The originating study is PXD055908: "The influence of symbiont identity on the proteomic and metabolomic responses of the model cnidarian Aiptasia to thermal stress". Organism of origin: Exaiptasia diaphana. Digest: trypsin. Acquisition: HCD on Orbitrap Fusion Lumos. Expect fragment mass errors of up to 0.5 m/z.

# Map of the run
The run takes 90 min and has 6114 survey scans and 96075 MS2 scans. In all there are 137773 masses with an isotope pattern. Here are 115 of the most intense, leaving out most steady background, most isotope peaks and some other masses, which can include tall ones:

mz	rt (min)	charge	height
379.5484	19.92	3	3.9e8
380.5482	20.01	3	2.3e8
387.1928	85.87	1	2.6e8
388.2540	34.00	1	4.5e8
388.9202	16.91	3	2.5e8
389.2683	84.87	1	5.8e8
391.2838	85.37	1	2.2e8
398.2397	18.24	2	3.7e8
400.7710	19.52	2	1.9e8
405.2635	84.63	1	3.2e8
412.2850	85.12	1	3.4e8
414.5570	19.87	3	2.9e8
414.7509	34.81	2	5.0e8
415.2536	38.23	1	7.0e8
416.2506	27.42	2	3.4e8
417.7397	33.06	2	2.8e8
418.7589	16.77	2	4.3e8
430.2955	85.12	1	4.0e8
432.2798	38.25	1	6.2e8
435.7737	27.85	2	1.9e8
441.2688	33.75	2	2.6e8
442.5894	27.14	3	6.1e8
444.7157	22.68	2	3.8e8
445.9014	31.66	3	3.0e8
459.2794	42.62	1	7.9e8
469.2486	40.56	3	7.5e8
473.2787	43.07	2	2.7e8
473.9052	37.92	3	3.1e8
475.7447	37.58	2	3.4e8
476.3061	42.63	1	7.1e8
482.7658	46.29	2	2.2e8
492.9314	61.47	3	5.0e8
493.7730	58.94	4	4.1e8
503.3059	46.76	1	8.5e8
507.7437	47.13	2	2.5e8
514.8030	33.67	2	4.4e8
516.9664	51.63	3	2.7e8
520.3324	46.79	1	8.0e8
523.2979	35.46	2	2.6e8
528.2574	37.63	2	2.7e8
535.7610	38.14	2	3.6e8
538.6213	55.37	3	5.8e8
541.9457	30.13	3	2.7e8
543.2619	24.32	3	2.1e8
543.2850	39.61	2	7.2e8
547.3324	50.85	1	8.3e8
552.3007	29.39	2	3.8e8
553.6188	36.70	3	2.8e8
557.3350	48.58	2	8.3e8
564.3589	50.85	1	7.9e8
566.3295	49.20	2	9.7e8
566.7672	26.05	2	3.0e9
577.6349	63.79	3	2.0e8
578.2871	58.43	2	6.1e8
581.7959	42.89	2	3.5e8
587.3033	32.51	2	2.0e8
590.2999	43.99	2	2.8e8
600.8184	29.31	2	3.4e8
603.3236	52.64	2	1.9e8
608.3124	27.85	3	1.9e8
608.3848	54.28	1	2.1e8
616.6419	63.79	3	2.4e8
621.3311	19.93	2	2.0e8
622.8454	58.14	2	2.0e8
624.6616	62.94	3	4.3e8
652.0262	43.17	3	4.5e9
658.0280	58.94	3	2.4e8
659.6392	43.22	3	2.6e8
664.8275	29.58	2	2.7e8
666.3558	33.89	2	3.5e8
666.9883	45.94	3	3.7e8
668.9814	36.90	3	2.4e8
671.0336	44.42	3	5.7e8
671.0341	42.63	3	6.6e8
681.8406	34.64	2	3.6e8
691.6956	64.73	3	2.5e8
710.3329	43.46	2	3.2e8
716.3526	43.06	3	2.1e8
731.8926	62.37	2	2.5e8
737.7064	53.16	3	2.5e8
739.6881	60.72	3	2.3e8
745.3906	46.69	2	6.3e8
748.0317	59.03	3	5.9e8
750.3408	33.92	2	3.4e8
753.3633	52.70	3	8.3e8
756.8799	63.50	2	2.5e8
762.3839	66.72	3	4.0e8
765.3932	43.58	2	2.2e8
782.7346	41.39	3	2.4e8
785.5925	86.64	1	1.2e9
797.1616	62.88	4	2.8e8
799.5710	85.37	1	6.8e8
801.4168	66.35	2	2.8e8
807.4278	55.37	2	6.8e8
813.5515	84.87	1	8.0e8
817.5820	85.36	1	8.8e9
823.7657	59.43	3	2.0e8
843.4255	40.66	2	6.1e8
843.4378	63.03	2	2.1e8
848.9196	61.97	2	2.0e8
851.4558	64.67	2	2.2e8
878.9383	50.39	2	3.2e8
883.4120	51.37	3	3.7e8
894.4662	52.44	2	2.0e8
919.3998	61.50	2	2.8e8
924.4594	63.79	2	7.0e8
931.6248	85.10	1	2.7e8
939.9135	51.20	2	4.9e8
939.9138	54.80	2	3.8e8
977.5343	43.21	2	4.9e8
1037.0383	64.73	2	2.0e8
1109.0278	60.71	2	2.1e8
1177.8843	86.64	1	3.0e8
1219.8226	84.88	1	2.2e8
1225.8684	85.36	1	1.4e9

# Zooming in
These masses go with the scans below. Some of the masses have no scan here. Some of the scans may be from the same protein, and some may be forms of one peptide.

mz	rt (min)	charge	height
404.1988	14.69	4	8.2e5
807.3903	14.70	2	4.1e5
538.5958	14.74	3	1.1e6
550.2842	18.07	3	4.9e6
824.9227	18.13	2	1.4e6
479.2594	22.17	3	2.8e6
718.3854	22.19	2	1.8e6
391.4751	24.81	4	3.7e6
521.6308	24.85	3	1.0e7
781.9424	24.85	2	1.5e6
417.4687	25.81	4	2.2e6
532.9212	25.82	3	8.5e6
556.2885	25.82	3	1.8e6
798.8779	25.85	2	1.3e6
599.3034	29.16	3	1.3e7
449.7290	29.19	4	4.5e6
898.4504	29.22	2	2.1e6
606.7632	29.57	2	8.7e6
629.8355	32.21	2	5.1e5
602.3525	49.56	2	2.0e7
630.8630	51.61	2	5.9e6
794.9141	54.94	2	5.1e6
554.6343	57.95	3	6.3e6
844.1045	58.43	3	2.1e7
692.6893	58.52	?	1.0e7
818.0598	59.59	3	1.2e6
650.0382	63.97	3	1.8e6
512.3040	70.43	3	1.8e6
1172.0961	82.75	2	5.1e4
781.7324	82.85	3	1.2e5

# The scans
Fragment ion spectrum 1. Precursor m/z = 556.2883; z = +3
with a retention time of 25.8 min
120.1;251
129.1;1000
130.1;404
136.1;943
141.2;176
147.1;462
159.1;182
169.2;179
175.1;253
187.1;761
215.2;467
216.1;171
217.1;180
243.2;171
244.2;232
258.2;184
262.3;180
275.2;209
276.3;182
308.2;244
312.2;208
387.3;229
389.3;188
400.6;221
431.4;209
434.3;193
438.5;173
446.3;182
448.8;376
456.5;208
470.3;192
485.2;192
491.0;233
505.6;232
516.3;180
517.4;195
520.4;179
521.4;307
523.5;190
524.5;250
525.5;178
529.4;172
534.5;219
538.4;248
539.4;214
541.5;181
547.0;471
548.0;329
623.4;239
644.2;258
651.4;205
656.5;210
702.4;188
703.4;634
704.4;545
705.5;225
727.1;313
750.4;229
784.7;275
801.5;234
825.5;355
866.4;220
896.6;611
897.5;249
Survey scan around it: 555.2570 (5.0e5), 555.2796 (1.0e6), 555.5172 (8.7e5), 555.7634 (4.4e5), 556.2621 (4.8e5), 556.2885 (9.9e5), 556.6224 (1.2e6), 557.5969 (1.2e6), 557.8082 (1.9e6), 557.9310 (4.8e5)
Peptide candidates:
#1 VDKLETDYGELEKK, 99%
From: Uncharacterized protein (A0A913XA20)
Fragment annotation: y1-H2O (129.1) | imm. Y (136.1) | y1 (147.1) | a2 (187.1) | b2 (215.2) | y2-NH3 (258.2) | y2 (275.2) | y3-NH3 (387.3) | b4 (456.5) | y12+++ (485.2) | y4 (517.4) | y6 (703.4) | y12++ (727.1) | y13++ (784.7) | b7 (801.5) | y7 (866.4)

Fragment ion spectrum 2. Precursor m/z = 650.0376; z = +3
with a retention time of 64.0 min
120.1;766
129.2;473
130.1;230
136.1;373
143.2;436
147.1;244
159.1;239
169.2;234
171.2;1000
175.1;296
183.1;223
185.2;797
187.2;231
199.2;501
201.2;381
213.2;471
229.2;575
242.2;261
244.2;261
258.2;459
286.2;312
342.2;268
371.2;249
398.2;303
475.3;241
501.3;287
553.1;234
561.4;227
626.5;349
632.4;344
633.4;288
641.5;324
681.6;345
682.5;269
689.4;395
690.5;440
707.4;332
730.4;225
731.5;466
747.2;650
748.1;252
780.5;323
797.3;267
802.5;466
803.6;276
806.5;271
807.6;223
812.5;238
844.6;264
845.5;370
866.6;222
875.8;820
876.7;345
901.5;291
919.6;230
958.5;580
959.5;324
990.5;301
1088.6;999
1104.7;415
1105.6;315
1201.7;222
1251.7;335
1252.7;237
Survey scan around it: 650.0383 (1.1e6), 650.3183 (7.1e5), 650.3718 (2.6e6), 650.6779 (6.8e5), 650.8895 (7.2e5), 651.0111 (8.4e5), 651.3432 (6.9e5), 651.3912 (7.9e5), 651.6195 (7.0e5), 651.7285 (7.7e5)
Peptide candidates:
#1 VVSAVLQFGQLVFKQER, 99%
From: Uncharacterized protein (A0A913XA20)
Fragment annotation: imm. F (120.1) | a2 (171.2) | y1 (175.1) | b2 (199.2) | a3 (258.2) | b3 (286.2) | y9++ (553.1) | y10++ (626.5) | y11++ (690.5) | y5 (707.4) | y12++ (747.2) | y6 (806.5) | b8 (844.6) | y15-H2O++ (866.6) | y15++ (875.8) | b9 (901.5) | y7 (919.6) | y9 (1104.7) | y9 iso1 (1105.6) | y10 (1251.7) | y10 iso1 (1252.7)

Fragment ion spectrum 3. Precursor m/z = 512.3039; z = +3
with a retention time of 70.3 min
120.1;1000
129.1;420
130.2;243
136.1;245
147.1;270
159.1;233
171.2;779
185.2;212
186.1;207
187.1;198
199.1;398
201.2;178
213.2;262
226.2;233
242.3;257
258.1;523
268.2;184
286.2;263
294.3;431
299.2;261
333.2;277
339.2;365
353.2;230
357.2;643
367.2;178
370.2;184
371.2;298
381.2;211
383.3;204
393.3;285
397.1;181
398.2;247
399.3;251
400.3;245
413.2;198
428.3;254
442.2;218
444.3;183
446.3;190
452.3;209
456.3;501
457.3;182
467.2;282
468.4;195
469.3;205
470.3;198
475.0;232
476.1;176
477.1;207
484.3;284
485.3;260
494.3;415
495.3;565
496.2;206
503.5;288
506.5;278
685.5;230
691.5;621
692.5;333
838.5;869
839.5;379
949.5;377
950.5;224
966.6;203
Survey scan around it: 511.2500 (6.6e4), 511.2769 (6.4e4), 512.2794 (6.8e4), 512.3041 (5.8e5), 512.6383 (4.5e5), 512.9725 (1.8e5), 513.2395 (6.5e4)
Relative to scan 2, the neutral mass is about 413.20 Da lighter. Shared peaks include that scan's b2 and b3. Moved by the same mass, divided by the ion's charge: scan 2's y5 to 294.3 (y2 here), y6 to 393.3 (y3 here), y9 to 691.5 (y6 here), y10 to 838.5 (y7 here), y11++ to 484.3 (y8++ here).
Peptide candidates:
#1 VVSAVLQFGQLVFK, 99%
From: Uncharacterized protein (A0A913XA20)
Fragment annotation: imm. F (120.1) | y1-H2O (129.1) | y1 (147.1) | a2 (171.2) | b2 (199.1) | a3 (258.1) | b3-H2O (268.2) | b3 (286.2) | y2 (294.3) | b4-H2O (339.2) | b4 (357.2) | y3 (393.3) | a5 (428.3) | b5 (456.3) | b5 iso1 (457.3) | y8++ (484.3) | y6 (691.5) | y6 iso1 (692.5) | y7 (838.5) | y7 iso1 (839.5) | y8 (966.6)

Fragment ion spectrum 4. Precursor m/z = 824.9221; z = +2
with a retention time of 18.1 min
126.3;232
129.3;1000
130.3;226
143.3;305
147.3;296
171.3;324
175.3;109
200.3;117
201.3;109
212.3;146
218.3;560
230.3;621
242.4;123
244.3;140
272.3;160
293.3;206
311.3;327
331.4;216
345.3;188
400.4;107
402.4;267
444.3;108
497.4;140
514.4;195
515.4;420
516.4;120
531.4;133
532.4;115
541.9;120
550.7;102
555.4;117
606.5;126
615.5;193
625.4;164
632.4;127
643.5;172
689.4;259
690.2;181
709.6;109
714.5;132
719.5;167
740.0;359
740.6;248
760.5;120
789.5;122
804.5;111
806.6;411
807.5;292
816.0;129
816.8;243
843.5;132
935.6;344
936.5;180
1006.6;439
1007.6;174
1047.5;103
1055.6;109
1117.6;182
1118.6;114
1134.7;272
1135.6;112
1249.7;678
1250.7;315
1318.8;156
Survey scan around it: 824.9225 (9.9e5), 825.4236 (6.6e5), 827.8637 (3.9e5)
Peptide candidates:
#1 AVTKDQAESSTEAIAK, 99%
From: Uncharacterized protein (A0A913XA20)
Fragment annotation: y1-H2O (129.3) | a2 (143.3) | y1 (147.3) | b2 (171.3) | y2-H2O (200.3) | y2 (218.3) | a3 (244.3) | b3 (272.3) | y3 (331.4) | b4 (400.4) | y4 (402.4) | b5-H2O (497.4) | b5 (515.4) | b5 iso1 (516.4) | y5 (531.4) | b6-H2O (625.4) | y6 (632.4) | b6 (643.5) | y13++ (689.4) | b7 (714.5) | y7 (719.5) | y14++ (740.0) | y8-NH3 or y15++ (789.5) | y8 (806.6) | precursor-H2O++ (816.0) | b8 (843.5) | y9 (935.6) | y9 iso1 (936.5) | y10 (1006.6) | y10 iso1 (1007.6) | y11-NH3 (1117.6) | y11 (1134.7) | y11 iso1 (1135.6) | y12 (1249.7) | y12 iso1 (1250.7) | b13 (1318.8)

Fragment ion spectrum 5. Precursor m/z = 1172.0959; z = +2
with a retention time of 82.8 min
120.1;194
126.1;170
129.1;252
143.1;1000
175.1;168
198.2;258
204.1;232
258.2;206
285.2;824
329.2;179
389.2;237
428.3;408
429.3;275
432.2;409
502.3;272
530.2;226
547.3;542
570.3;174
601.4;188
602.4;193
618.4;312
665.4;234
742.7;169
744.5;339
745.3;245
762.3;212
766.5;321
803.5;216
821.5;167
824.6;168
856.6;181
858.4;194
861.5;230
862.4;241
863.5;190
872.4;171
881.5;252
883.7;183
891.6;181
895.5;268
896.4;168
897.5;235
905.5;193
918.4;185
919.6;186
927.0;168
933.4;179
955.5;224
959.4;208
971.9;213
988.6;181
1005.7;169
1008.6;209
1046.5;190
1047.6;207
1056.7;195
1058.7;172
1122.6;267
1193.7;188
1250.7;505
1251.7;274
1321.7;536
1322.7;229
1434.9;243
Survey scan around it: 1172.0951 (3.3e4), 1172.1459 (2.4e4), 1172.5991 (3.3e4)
Peptide candidates:
#1 (cam)-INFDASGFIAGANIETYLLEK, 70%
From: Uncharacterized protein (A0A913XA20), if the peptide is right
Fragment annotation: imm. F (120.1) | y1-H2O (129.1) | a1 (143.1) | y2-H2O (258.2) | b2 (285.2) | y3 (389.2) | b3 (432.2) | y4 (502.3) | b4-NH3 (530.2) | b4 (547.3) | b5-NH3 (601.4) | b5 (618.4) | y5 (665.4) | b7-H2O (744.5) | b7 (762.3) | y6 (766.5) | a8 (881.5) | y7 (895.5) | y7 iso1 (896.4) | y8 (1008.6) | y9 (1122.6) | y10 (1193.7) | y11 (1250.7) | y11 iso1 (1251.7) | y12 (1321.7) | y12 iso1 (1322.7) | y13 (1434.9)

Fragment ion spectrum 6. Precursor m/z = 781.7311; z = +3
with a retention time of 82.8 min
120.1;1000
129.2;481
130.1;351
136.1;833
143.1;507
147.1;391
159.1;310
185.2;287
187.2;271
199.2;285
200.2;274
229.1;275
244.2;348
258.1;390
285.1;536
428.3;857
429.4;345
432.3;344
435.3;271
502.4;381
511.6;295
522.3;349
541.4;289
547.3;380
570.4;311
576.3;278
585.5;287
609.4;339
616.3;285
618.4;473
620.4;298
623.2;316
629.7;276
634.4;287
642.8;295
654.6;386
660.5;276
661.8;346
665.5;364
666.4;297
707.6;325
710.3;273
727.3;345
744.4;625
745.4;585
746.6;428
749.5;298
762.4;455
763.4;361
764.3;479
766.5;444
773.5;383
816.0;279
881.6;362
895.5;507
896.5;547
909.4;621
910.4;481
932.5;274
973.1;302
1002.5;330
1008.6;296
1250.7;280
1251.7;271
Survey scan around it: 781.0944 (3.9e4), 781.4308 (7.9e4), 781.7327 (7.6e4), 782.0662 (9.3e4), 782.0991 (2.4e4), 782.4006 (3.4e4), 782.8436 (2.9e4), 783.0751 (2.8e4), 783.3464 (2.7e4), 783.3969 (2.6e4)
Peptide candidates:
#1 (cam)-INFDASGFIAGANIETYLLEK, 75%
From: Uncharacterized protein (A0A913XA20), if the peptide is right
Fragment annotation: imm. F (120.1) | y1-H2O (129.2) | imm. Y (136.1) | y1 (147.1) | b2 (285.1) | b3 (432.3) | y4 (502.4) | b10++ or b4 (547.3) | b5 (618.4) | y12++ (661.8) | y5 (665.5) | b7-H2O (744.4) | y6-NH3 (749.5) | b7 (762.4) | y6 (766.5) | y7 (895.5) | b8 (909.4) | y8 (1008.6) | y11 (1250.7) | y11 iso1 (1251.7)

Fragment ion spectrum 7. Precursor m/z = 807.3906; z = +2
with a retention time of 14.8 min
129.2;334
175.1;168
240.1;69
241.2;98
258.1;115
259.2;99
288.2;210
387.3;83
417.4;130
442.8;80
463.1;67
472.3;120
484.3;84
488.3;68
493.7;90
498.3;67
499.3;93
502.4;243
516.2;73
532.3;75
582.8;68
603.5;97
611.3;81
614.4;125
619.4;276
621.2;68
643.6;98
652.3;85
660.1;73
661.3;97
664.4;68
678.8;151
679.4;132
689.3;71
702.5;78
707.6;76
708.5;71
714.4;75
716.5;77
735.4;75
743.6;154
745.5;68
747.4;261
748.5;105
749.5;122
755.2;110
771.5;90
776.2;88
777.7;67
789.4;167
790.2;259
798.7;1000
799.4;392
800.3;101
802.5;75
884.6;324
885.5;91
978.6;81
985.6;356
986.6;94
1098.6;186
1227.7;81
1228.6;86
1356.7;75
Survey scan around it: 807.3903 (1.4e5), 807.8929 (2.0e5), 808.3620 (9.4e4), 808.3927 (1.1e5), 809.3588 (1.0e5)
Peptide candidates:
#1 QEEELTHKSDELR, 99%
From: Uncharacterized protein (A0A913XA20)
Fragment annotation: y1 (175.1) | b2-H2O (240.1) | b2-NH3 (241.2) | b2 (258.1) | y2 (288.2) | b3 (387.3) | y3 (417.4) | y7++ (442.8) | y8-H2O++ (484.3) | a4 (488.3) | b4-NH3 (499.3) | b4 (516.2) | y4 (532.3) | b5-H2O (611.3) | y10++ (614.4) | y5 (619.4) | a6 (702.5) | y12++ (743.6) | y6 (747.4) | y6 iso1 (748.5) | precursor-H2O++ (798.7) | y7 (884.6) | y7 iso1 (885.5) | y8 (985.6) | y8 iso1 (986.6) | y9 (1098.6) | y10 (1227.7) | y11 (1356.7)

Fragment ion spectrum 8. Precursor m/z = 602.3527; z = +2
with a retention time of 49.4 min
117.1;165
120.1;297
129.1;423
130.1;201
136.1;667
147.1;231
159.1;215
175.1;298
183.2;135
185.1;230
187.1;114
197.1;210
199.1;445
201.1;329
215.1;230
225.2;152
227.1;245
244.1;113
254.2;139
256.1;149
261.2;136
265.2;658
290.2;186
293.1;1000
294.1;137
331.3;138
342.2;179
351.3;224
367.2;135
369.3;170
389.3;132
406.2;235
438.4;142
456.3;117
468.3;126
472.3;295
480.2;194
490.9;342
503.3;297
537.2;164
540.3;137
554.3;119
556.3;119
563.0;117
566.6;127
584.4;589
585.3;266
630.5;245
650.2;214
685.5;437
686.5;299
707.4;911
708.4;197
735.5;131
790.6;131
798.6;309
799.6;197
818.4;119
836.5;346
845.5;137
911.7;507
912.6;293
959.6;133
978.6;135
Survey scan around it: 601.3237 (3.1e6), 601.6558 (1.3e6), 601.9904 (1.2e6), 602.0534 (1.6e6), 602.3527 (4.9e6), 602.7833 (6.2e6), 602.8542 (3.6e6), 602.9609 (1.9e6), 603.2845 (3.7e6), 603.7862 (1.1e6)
Peptide candidates:
#1 YELLTPGVIAK, 99%
From: Uncharacterized protein (A0A913XA20)
Fragment annotation: y1-H2O (129.1) | y1 (147.1) | y2-NH3 (201.1) | a2 (265.2) | b2 (293.1) | y3 (331.3) | b3 (406.2) | y6 (584.4) | y6 iso1 (585.3) | y7 (685.5) | y8 (798.6) | y8 iso1 (799.6) | a8 (845.5) | y9 (911.7) | y9 iso1 (912.6)

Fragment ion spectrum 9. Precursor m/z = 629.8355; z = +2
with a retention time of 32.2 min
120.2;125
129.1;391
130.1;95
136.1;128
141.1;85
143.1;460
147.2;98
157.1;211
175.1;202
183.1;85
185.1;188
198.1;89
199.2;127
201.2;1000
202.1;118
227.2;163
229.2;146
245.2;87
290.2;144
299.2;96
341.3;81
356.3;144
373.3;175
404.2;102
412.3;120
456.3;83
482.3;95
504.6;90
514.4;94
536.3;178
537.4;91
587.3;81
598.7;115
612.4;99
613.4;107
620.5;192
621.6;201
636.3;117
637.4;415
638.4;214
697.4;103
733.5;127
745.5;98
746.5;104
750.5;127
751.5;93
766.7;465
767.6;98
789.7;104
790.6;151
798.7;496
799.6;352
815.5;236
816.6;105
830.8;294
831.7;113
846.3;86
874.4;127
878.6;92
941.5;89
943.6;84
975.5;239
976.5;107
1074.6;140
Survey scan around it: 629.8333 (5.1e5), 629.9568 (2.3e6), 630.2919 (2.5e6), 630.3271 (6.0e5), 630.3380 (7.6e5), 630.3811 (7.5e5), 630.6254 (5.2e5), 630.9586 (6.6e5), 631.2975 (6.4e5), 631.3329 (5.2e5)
Peptide candidates:
#1 AIVTEQLEAER, 75%
From: Uncharacterized protein (A0A913XA20), if the peptide is right
Fragment annotation: a2 or y1-H2O (157.1) | y1 (175.1) | b2 (185.1) | y6++ (373.3) | b5 (514.4) | y6 (745.5) | y7 (874.4) | y8 (975.5) | y8 iso1 (976.5) | y9 (1074.6)

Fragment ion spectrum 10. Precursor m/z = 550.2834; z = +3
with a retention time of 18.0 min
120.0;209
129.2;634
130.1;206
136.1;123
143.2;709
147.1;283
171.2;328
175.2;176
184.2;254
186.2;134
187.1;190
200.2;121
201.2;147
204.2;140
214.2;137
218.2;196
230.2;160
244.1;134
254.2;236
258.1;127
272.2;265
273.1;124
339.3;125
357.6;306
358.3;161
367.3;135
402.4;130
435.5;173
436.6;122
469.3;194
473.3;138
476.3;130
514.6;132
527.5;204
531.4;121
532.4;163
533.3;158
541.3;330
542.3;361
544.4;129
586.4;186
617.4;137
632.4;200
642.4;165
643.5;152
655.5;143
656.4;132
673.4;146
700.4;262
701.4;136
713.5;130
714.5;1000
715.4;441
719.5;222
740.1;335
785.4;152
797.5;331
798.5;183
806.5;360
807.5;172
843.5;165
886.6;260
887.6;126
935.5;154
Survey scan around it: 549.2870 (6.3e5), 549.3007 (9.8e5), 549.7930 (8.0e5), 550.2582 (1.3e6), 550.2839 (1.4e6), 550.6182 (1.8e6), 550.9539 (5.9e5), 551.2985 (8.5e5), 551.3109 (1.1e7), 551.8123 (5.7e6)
Same neutral mass as scan 4, at another charge and at about the same time. The peaks in common include that scan's y2, y4, y5, y6, y7, y8, y9 and y14++.
Peptide candidates:
#1 AVTKDQAESSTEAIAK, 99%
From: Uncharacterized protein (A0A913XA20)
Fragment annotation: y1-H2O (129.2) | a2 (143.2) | y1 (147.1) | b2 (171.2) | y2-H2O (200.2) | y2 (218.2) | a3 (244.1) | b3-H2O (254.2) | b3 (272.2) | b7++ (357.6) | y4 (402.4) | y5 (531.4) | precursor-H2O+++ (544.4) | y6 (632.4) | b7 (714.5) | b7 iso1 (715.4) | y7 (719.5) | y14++ (740.1) | y8 (806.5) | y8 iso1 (807.5) | b8 (843.5) | y9 (935.5)

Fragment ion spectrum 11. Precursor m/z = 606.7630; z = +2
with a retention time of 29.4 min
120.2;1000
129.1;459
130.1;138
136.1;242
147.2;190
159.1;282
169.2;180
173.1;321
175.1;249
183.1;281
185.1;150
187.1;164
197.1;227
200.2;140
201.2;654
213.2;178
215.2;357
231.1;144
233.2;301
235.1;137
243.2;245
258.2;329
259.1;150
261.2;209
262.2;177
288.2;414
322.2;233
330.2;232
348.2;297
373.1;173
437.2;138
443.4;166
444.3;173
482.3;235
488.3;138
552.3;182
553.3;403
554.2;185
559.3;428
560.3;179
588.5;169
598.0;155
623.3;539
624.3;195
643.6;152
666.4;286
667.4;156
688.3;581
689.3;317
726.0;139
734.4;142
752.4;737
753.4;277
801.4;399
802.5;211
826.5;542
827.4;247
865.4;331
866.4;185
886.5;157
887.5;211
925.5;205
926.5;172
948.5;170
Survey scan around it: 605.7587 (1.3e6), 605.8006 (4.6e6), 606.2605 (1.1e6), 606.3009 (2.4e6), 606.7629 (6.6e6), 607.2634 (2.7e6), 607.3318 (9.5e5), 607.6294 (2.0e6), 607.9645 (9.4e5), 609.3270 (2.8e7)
Peptide candidates:
#1 EAFLEADDM(ox)R, 99%
From: Uncharacterized protein (A0A913XA20)
Fragment annotation: imm. F (120.2) | a2 (173.1) | y1 (175.1) | b2-H2O (183.1) | b2 (201.2) | y2 (322.2) | b3-H2O (330.2) | b3 (348.2) | y3 (437.2) | y4 (552.3) | precursor-H2O++ (598.0) | y5 (623.3) | y5 iso1 (624.3) | y6-H2O (734.4) | y6 (752.4) | y6 iso1 (753.4) | y7 (865.4) | y7 iso1 (866.4)

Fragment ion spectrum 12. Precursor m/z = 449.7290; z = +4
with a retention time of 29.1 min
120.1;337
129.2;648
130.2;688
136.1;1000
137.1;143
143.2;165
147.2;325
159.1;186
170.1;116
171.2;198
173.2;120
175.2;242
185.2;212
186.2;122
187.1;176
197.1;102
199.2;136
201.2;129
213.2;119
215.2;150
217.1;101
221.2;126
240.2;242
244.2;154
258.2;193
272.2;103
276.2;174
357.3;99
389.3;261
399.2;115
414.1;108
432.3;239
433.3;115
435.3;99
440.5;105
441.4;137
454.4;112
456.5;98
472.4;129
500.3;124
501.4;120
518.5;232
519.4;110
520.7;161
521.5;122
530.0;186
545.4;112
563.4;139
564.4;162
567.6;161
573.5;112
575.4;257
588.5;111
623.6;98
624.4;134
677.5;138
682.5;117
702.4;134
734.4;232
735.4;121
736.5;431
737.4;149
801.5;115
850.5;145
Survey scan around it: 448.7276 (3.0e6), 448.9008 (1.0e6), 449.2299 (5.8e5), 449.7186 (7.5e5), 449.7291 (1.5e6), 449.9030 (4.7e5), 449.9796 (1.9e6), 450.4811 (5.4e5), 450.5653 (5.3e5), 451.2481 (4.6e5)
Peptide candidates:
#1 EKVDKLETDYGELEK, 95%
From: Uncharacterized protein (A0A913XA20)
Fragment annotation: y1-H2O (129.2) | imm. Y (136.1) | y1 (147.2) | b2-H2O (240.2) | b2 (258.2) | y2 (276.2) | b3 (357.3) | y3 (389.3) | b4 or b8++ (472.4) | y4-H2O (500.3) | y4 (518.5) | b9++ (530.0) | y5 (575.4)

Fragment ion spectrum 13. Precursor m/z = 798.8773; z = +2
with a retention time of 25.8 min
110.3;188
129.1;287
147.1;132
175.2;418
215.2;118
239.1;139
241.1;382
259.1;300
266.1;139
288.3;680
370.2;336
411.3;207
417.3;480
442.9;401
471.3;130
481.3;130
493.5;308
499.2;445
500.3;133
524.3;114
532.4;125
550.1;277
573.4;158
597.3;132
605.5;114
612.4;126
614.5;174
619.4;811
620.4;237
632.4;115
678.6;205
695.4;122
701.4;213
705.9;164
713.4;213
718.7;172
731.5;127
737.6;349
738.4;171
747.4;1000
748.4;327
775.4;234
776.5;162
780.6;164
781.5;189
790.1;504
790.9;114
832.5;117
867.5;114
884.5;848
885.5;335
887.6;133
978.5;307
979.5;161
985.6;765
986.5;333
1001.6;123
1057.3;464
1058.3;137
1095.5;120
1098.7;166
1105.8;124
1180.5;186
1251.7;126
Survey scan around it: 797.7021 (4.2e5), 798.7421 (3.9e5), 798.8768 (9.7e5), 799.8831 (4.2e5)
Against scan 7, this peptide measures about 17.03 Da lighter. The peaks in common include that scan's y4, y5, y6, y7, y7++, y8, y9 and y10++. Moved by the same mass: that scan's b2 to 241.1, b3 to 370.2, b4 to 499.2.
Peptide candidates:
#1 (pyro)-QEEELTHKSDELR, 99%
From: Uncharacterized protein (A0A913XA20)
Fragment annotation: imm. H (110.3) | y1 (175.2) | b2 (241.1) | y2 (288.3) | b3 (370.2) | y3 (417.3) | y7++ (442.9) | b4-H2O (481.3) | y8++ (493.5) | b4 (499.2) | b4 iso1 (500.3) | y4 (532.4) | y9++ (550.1) | b5 (612.4) | y10++ (614.5) | y5 (619.4) | y5 iso1 (620.4) | b6-H2O (695.4) | b6 (713.4) | y6 (747.4) | y6 iso1 (748.4) | precursor-H2O++ (790.1) | y7-NH3 (867.5) | y7 (884.5) | y7 iso1 (885.5) | b8 (978.5) | b8 iso1 (979.5) | y8 (985.6) | y8 iso1 (986.5) | y9 (1098.7) | b10 (1180.5)

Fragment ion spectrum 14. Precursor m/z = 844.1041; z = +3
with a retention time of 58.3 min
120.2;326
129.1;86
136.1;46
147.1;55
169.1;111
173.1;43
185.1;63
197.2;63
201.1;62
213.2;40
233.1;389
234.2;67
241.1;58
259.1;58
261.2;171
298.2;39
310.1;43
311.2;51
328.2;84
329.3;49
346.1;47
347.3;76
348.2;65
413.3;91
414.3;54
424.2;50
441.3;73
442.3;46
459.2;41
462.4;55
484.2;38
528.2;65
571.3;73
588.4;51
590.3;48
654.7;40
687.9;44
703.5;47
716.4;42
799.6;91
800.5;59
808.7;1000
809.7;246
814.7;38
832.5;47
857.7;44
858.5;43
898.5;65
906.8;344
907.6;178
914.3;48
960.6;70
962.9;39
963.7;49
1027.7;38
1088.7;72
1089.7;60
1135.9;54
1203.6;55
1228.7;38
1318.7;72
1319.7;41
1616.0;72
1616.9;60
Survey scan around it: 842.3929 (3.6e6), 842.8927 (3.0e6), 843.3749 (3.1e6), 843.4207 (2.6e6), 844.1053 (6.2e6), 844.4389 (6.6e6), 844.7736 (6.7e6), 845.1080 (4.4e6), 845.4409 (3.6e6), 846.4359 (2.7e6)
Peptide candidates:
#1 FLSNGSIPVPSIDDKQELQDSIK, 99%
From: Uncharacterized protein (A0A913XA20)
Fragment annotation: imm. F (120.2) | y1-H2O (129.1) | y1 (147.1) | a2 (233.1) | b2 (261.2) | y3 (347.3) | b3 (348.2) | b6-H2O (588.4) | y5 (590.3) | y6 (703.5) | y12++ (716.4) | y14-H2O++ (799.6) | y14++ (808.7) | y7 (832.5) | b9-NH3 (898.5) | y16++ (906.8) | y8 (960.6) | y9 (1088.7) | y9 iso1 (1089.7) | y10 (1203.6) | y11 (1318.7) | y11 iso1 (1319.7) | y14 (1616.0) | y14 iso1 (1616.9)

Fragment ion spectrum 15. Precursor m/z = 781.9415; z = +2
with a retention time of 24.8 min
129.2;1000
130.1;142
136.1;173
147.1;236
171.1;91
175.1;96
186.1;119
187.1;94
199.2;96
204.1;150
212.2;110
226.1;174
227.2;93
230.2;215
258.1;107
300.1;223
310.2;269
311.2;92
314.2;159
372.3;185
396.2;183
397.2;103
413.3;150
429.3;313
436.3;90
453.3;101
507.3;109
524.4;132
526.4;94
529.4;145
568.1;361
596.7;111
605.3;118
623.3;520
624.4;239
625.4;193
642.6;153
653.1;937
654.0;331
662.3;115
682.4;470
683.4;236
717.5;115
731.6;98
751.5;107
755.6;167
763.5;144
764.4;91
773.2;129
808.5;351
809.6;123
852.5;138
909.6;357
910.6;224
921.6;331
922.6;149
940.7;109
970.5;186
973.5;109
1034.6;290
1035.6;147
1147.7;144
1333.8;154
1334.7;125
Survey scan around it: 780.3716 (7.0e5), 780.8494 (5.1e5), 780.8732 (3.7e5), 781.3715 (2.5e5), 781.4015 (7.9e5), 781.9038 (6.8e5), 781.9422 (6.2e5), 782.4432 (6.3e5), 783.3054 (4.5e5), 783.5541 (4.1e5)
Peptide candidates:
#1 TKGELLLGKPTDYK, 99%
From: Uncharacterized protein (A0A913XA20)
Fragment annotation: y1-H2O (129.2) | imm. Y (136.1) | y1 (147.1) | b2-H2O (212.2) | b2 (230.2) | y2 (310.2) | y4 (526.4) | b5 (529.4) | y5-H2O (605.3) | y5 (623.3) | b6 (642.6) | y13++ (731.6) | y6 (751.5) | b7 (755.6) | precursor-H2O++ (773.2) | y7 (808.5) | y7 iso1 (809.6) | y8 (921.6) | y8 iso1 (922.6) | b9 (940.7) | y9 (1034.6) | y9 iso1 (1035.6) | y10 (1147.7) | y12 (1333.8) | y12 iso1 (1334.7)

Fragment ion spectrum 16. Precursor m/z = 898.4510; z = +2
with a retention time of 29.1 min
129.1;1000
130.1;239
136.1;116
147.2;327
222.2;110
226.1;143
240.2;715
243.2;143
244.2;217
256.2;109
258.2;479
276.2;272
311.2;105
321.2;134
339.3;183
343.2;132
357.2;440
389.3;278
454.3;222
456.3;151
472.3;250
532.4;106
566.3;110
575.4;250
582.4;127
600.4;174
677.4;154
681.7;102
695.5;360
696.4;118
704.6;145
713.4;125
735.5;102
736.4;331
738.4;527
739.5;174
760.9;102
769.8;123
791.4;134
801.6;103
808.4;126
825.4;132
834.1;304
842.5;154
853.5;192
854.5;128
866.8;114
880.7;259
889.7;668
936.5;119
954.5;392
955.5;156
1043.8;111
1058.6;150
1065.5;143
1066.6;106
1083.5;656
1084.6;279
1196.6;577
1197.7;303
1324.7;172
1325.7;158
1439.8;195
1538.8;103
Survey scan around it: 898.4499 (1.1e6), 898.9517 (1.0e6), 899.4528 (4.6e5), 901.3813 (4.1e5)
The same neutral mass as scan 12, in a different charge state and at about the same time. Shared peaks include that scan's b2, b3, y1, y2, y3 and y5.
Peptide candidates:
#1 EKVDKLETDYGELEK, 99%
From: Uncharacterized protein (A0A913XA20)
Fragment annotation: y1-H2O (129.1) | imm. Y (136.1) | y1 (147.2) | b2-H2O (240.2) | b2 (258.2) | y2 (276.2) | b3-H2O (339.3) | b3 (357.2) | y3 (389.3) | b4-H2O (454.3) | b4 (472.3) | y5 (575.4) | b5-H2O (582.4) | b5 (600.4) | b6-H2O (695.5) | b12++ (704.6) | b6 (713.4) | y6 (738.4) | y6 iso1 (739.5) | y14++ (834.1) | b7 (842.5) | y7 (853.5) | y7 iso1 (854.5) | precursor-H2O++ (889.7) | y8 (954.5) | y8 iso1 (955.5) | b9 (1058.6) | y9-H2O (1065.5) | y9 (1083.5) | y9 iso1 (1084.6) | y10 (1196.6) | y10 iso1 (1197.7) | y11 (1324.7) | y11 iso1 (1325.7) | y12 (1439.8) | y13 (1538.8)

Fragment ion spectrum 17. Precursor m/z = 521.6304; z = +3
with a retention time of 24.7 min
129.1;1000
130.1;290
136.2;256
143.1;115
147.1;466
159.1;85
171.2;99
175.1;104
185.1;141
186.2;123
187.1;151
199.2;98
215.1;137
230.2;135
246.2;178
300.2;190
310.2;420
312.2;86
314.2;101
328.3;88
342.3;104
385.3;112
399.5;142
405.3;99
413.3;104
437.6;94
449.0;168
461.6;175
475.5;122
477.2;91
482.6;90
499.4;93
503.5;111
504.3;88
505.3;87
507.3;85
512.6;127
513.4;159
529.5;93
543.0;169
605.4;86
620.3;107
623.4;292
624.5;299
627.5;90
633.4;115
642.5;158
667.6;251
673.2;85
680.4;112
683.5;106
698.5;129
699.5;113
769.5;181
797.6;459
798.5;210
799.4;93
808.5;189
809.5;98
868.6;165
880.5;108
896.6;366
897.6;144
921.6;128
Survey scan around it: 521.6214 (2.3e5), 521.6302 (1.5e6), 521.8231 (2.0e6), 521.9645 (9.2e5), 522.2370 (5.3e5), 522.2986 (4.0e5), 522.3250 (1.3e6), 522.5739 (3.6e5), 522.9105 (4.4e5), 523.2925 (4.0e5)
The same neutral mass as scan 15, in a different charge state and at about the same time. The peaks in common include that scan's b2, b6, y1, y2, y5, y7 and y8.
Peptide candidates:
#1 TKGELLLGKPTDYK, 99%
From: Uncharacterized protein (A0A913XA20)
Fragment annotation: y1-H2O (129.1) | imm. Y (136.2) | y1 (147.1) | b2 (230.2) | y2 (310.2) | y8++ (461.6) | y5-H2O (605.4) | y5 (623.4) | b6-H2O (624.5) | b12++ (627.5) | b6 (642.5) | y12++ (667.6) | y7 (808.5) | y7 iso1 (809.5) | y8 (921.6)

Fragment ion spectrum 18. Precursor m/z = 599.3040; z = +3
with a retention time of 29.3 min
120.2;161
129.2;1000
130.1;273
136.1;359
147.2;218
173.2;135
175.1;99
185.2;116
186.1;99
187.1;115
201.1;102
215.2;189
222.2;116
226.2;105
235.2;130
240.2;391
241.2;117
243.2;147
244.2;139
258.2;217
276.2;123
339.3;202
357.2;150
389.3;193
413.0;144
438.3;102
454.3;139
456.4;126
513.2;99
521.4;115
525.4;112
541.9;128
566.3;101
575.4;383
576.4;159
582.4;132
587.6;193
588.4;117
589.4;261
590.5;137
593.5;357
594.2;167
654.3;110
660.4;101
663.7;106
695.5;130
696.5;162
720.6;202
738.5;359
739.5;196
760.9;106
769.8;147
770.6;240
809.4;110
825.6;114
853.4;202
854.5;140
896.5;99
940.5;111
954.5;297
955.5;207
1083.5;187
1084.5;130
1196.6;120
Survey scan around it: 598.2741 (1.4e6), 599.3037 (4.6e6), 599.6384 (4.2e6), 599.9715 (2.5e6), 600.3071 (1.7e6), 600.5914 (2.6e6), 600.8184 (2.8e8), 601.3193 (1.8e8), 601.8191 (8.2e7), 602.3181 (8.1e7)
The same neutral mass as scan 16, in a different charge state and at about the same time. The peaks in common include that scan's y2, y3, y5, y6, y7, y8, y9 and y10.
Peptide candidates:
#1 EKVDKLETDYGELEK, 99%
From: Uncharacterized protein (A0A913XA20)
Fragment annotation: y1-H2O (129.2) | imm. Y (136.1) | y1 (147.2) | b2-H2O (240.2) | b2 (258.2) | y2 (276.2) | b3-H2O (339.3) | b3 (357.2) | y3 (389.3) | b7-H2O++ (413.0) | b4-H2O (454.3) | y5 (575.4) | y5 iso1 (576.4) | b5-H2O (582.4) | precursor-H2O+++ (593.5) | b6-H2O or b12-H2O++ (695.5) | b6-NH3 (696.5) | y12++ (720.6) | y6 (738.5) | y6 iso1 (739.5) | b13++ or y13-H2O++ (760.9) | y7 (853.4) | y7 iso1 (854.5) | y8 (954.5) | y8 iso1 (955.5) | y9 (1083.5) | y9 iso1 (1084.5) | y10 (1196.6)

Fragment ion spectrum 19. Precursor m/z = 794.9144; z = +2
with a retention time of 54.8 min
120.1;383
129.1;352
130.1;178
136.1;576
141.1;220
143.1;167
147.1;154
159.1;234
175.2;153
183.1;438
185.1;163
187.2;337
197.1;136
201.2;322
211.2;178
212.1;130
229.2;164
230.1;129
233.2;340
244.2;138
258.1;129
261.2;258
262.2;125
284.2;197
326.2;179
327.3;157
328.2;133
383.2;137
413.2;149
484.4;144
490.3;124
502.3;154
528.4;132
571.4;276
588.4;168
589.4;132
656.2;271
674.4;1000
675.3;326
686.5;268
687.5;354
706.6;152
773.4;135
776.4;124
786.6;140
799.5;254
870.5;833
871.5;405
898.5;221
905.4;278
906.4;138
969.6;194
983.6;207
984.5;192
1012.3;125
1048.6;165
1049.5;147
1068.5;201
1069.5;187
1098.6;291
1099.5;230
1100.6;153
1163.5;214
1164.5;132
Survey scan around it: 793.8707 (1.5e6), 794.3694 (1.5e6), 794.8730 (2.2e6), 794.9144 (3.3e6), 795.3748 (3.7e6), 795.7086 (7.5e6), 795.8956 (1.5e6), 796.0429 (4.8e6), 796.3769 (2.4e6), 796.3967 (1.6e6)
Against scan 14, this peptide measures about 941.48 Da lighter. The peaks in common include that scan's b2 and y1. Moved by the same mass: scan 14's y10 to 262.2 (y2 here), y14 to 674.4 (y6 here).
Peptide candidates:
#1 FLSNGSIPVPSIDDK, 99%
From: Uncharacterized protein (A0A913XA20)
Fragment annotation: y1-H2O (129.1) | y1 (147.1) | a2 (233.2) | y2-H2O or b2-NH3 (244.2) | b2 (261.2) | y2 (262.2) | y4 (490.3) | b5-NH3 (502.3) | b6-H2O (588.4) | y6 (674.4) | y6 iso1 (675.3) | y7 (773.4) | b8-NH3 (799.5) | y8 (870.5) | y8 iso1 (871.5) | b9-NH3 (898.5) | y9 (983.6)

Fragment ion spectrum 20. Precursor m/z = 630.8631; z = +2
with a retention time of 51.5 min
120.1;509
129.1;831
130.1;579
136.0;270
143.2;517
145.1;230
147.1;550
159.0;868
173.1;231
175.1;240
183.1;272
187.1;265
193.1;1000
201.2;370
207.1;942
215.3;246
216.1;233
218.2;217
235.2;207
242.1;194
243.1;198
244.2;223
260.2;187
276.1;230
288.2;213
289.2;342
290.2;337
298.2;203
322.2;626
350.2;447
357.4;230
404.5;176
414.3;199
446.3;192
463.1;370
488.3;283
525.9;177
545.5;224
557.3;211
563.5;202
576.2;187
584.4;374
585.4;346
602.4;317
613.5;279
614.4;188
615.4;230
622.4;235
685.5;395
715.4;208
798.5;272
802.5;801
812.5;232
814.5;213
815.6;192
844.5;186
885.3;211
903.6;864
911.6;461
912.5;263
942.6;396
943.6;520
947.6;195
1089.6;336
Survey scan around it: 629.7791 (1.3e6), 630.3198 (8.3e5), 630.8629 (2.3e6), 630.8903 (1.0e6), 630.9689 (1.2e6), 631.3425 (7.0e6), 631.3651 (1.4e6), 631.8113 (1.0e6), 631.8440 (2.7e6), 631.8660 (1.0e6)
Compared with scan 8, the neutral mass is about 57.02 Da heavier. The peaks in common include that scan's y1, y6, y7, y8 and y9. Shifted by that mass: scan 8's b2 to 350.2, b3 to 463.1.
Peptide candidates:
#1 (cam)-YELLTPGVIAK, 60%
#2 YE(cam)LLTPGVIAK, 10%
The doubt is over which residue is modified.
From: Uncharacterized protein (A0A913XA20), if the peptide is right
Fragment annotation (first sequence): y1-H2O (129.1) | imm. Y (136.0) | y1 (147.1) | a1 (193.1) | y2 (218.2) | y5++ (244.2) | a2 (322.2) | b2 (350.2) | b3 (463.1) | b4 (576.2) | y6 (584.4) | y7 (685.5) | y8 (798.5) | y9 (911.6)

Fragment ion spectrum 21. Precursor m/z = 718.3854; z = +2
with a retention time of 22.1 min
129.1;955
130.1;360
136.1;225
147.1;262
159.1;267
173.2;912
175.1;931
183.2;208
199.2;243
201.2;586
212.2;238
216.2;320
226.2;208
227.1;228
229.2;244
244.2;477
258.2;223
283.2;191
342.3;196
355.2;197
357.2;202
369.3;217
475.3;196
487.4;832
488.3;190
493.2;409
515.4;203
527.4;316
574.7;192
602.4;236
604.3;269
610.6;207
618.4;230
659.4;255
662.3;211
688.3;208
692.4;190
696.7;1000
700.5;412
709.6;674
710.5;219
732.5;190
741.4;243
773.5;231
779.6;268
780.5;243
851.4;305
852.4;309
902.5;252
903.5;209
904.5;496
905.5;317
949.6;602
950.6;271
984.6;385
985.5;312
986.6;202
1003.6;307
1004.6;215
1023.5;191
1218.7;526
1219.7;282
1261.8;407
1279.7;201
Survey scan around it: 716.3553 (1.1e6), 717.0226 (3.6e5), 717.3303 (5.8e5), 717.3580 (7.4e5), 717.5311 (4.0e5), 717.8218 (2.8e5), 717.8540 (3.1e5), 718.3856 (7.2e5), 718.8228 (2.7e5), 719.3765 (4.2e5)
Peptide candidates:
#1 TVSQVYRDQLAR, 90%
From: Uncharacterized protein (A0A913XA20)
Fragment annotation: imm. Y (136.1) | a2 (173.2) | y1 (175.1) | b2-H2O (183.2) | b2 (201.2) | y2-NH3 (229.2) | y3-NH3 (342.3) | b8++ (475.3) | y4 (487.4) | y4 iso1 (488.3) | b5 (515.4) | y5 (602.4) | y10++ (618.4) | precursor-H2O++ (709.6) | y6-NH3 (741.4) | b8 (949.6) | b8 iso1 (950.6) | b11 (1261.8)

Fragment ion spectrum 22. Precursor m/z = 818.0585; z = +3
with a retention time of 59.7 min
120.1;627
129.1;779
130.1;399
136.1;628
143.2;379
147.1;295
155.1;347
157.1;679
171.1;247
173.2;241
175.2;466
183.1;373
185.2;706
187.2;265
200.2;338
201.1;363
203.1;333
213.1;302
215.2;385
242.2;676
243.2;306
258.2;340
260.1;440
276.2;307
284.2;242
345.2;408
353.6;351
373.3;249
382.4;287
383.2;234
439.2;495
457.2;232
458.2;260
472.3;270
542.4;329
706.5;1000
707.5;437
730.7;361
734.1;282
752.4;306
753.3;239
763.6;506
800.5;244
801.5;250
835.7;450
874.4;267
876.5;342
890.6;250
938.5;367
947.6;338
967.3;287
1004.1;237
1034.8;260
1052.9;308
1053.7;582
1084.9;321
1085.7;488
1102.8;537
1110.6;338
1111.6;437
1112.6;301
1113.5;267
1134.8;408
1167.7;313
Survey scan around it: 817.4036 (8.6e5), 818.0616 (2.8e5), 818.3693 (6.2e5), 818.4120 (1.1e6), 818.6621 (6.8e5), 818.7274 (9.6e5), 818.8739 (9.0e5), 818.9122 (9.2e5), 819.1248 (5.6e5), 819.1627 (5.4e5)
Peptide candidates:
#1 AIVTEQLEAEREAFLEADDM(ox)R, 90%
From: Uncharacterized protein (A0A913XA20)
Fragment annotation: imm. F (120.1) | a2 or y1-H2O (157.1) | y1 (175.2) | b2 (185.2) | b3 (284.2) | y11+++ (457.2) | y6 (752.4) | y17++ (1034.8) | y18++ (1084.9) | y19++ (1134.8)

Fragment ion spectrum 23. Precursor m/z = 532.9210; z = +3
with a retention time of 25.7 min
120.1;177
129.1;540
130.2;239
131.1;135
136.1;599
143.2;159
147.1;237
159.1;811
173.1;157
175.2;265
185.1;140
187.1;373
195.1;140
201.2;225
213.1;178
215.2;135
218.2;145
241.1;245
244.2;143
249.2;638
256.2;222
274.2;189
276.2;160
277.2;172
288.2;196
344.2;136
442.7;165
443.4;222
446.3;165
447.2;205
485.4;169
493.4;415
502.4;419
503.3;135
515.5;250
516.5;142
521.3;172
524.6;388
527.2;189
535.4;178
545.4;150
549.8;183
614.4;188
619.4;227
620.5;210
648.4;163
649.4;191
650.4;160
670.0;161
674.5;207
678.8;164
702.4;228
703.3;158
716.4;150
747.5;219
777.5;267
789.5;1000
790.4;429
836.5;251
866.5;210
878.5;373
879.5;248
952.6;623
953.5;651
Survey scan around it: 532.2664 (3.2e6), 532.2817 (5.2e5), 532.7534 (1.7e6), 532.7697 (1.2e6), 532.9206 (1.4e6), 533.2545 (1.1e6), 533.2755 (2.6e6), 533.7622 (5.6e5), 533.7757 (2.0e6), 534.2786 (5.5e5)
Same neutral mass as scan 13, in a different charge state and at about the same time. Recurring here: that scan's y1, y2, y5, y6, y7++, y8++, y9++ and y10++.
Peptide candidates:
#1 (pyro)-QEEELTHKSDELR, 99%
From: Uncharacterized protein (A0A913XA20)
Fragment annotation: y1 (175.2) | a2 (213.1) | b2 (241.1) | y2 (288.2) | y7++ (442.7) | y8++ (493.4) | precursor-H2O+++ (527.2) | y9++ (549.8) | y10++ (614.4) | y5 (619.4) | y11++ (678.8) | y6 (747.5)

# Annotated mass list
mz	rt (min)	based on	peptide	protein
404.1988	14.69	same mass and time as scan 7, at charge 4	QEEELTHKSDELR	Uncharacterized protein (A0A913XA20)
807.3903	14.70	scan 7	QEEELTHKSDELR	Uncharacterized protein (A0A913XA20)
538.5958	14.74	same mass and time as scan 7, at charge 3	QEEELTHKSDELR	Uncharacterized protein (A0A913XA20)
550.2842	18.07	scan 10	AVTKDQAESSTEAIAK	Uncharacterized protein (A0A913XA20)
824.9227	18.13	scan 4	AVTKDQAESSTEAIAK	Uncharacterized protein (A0A913XA20)
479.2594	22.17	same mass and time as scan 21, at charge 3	TVSQVYRDQLAR	Uncharacterized protein (A0A913XA20)
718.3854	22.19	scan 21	TVSQVYRDQLAR	Uncharacterized protein (A0A913XA20)
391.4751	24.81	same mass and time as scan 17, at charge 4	TKGELLLGKPTDYK	Uncharacterized protein (A0A913XA20)
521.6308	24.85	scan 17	TKGELLLGKPTDYK	Uncharacterized protein (A0A913XA20)
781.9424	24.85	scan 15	TKGELLLGKPTDYK	Uncharacterized protein (A0A913XA20)
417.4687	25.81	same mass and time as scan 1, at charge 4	VDKLETDYGELEKK	Uncharacterized protein (A0A913XA20)
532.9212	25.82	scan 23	(pyro)-QEEELTHKSDELR	Uncharacterized protein (A0A913XA20)
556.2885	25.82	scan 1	VDKLETDYGELEKK	Uncharacterized protein (A0A913XA20)
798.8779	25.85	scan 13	(pyro)-QEEELTHKSDELR	Uncharacterized protein (A0A913XA20)
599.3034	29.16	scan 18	EKVDKLETDYGELEK	Uncharacterized protein (A0A913XA20)
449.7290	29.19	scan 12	EKVDKLETDYGELEK	Uncharacterized protein (A0A913XA20)
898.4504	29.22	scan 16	EKVDKLETDYGELEK	Uncharacterized protein (A0A913XA20)
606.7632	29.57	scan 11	EAFLEADDM(ox)R	Uncharacterized protein (A0A913XA20)
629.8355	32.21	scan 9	AIVTEQLEAER (uncertain)	Uncharacterized protein (A0A913XA20), if the peptide is right
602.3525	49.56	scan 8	YELLTPGVIAK	Uncharacterized protein (A0A913XA20)
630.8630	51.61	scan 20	(cam)-YELLTPGVIAK (uncertain)	Uncharacterized protein (A0A913XA20), if the peptide is right
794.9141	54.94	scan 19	FLSNGSIPVPSIDDK	Uncharacterized protein (A0A913XA20)
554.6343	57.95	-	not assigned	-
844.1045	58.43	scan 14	FLSNGSIPVPSIDDKQELQDSIK	Uncharacterized protein (A0A913XA20)
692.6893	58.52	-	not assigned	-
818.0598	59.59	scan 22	AIVTEQLEAEREAFLEADDM(ox)R	Uncharacterized protein (A0A913XA20)
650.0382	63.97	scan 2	VVSAVLQFGQLVFKQER	Uncharacterized protein (A0A913XA20)
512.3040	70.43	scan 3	VVSAVLQFGQLVFK	Uncharacterized protein (A0A913XA20)
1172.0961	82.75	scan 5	(cam)-INFDASGFIAGANIETYLLEK (uncertain)	Uncharacterized protein (A0A913XA20), if the peptide is right
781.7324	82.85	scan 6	(cam)-INFDASGFIAGANIETYLLEK (uncertain)	Uncharacterized protein (A0A913XA20), if the peptide is right

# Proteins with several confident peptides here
- Scans 1, 2, 3, 4, 7, 8, 10, 11, 12, 13, 14, 15, 16, 17, 18, 19, 21, 22 and 23: 13 peptides of Uncharacterized protein (A0A913XA20). These scans cover residues 299-335, 353-369, 415-430, 648-659, 724-734, 846-858, 862-877 and 886-906 of its 1966 residues. Scans 5, 6, 9 and 20 may belong here too.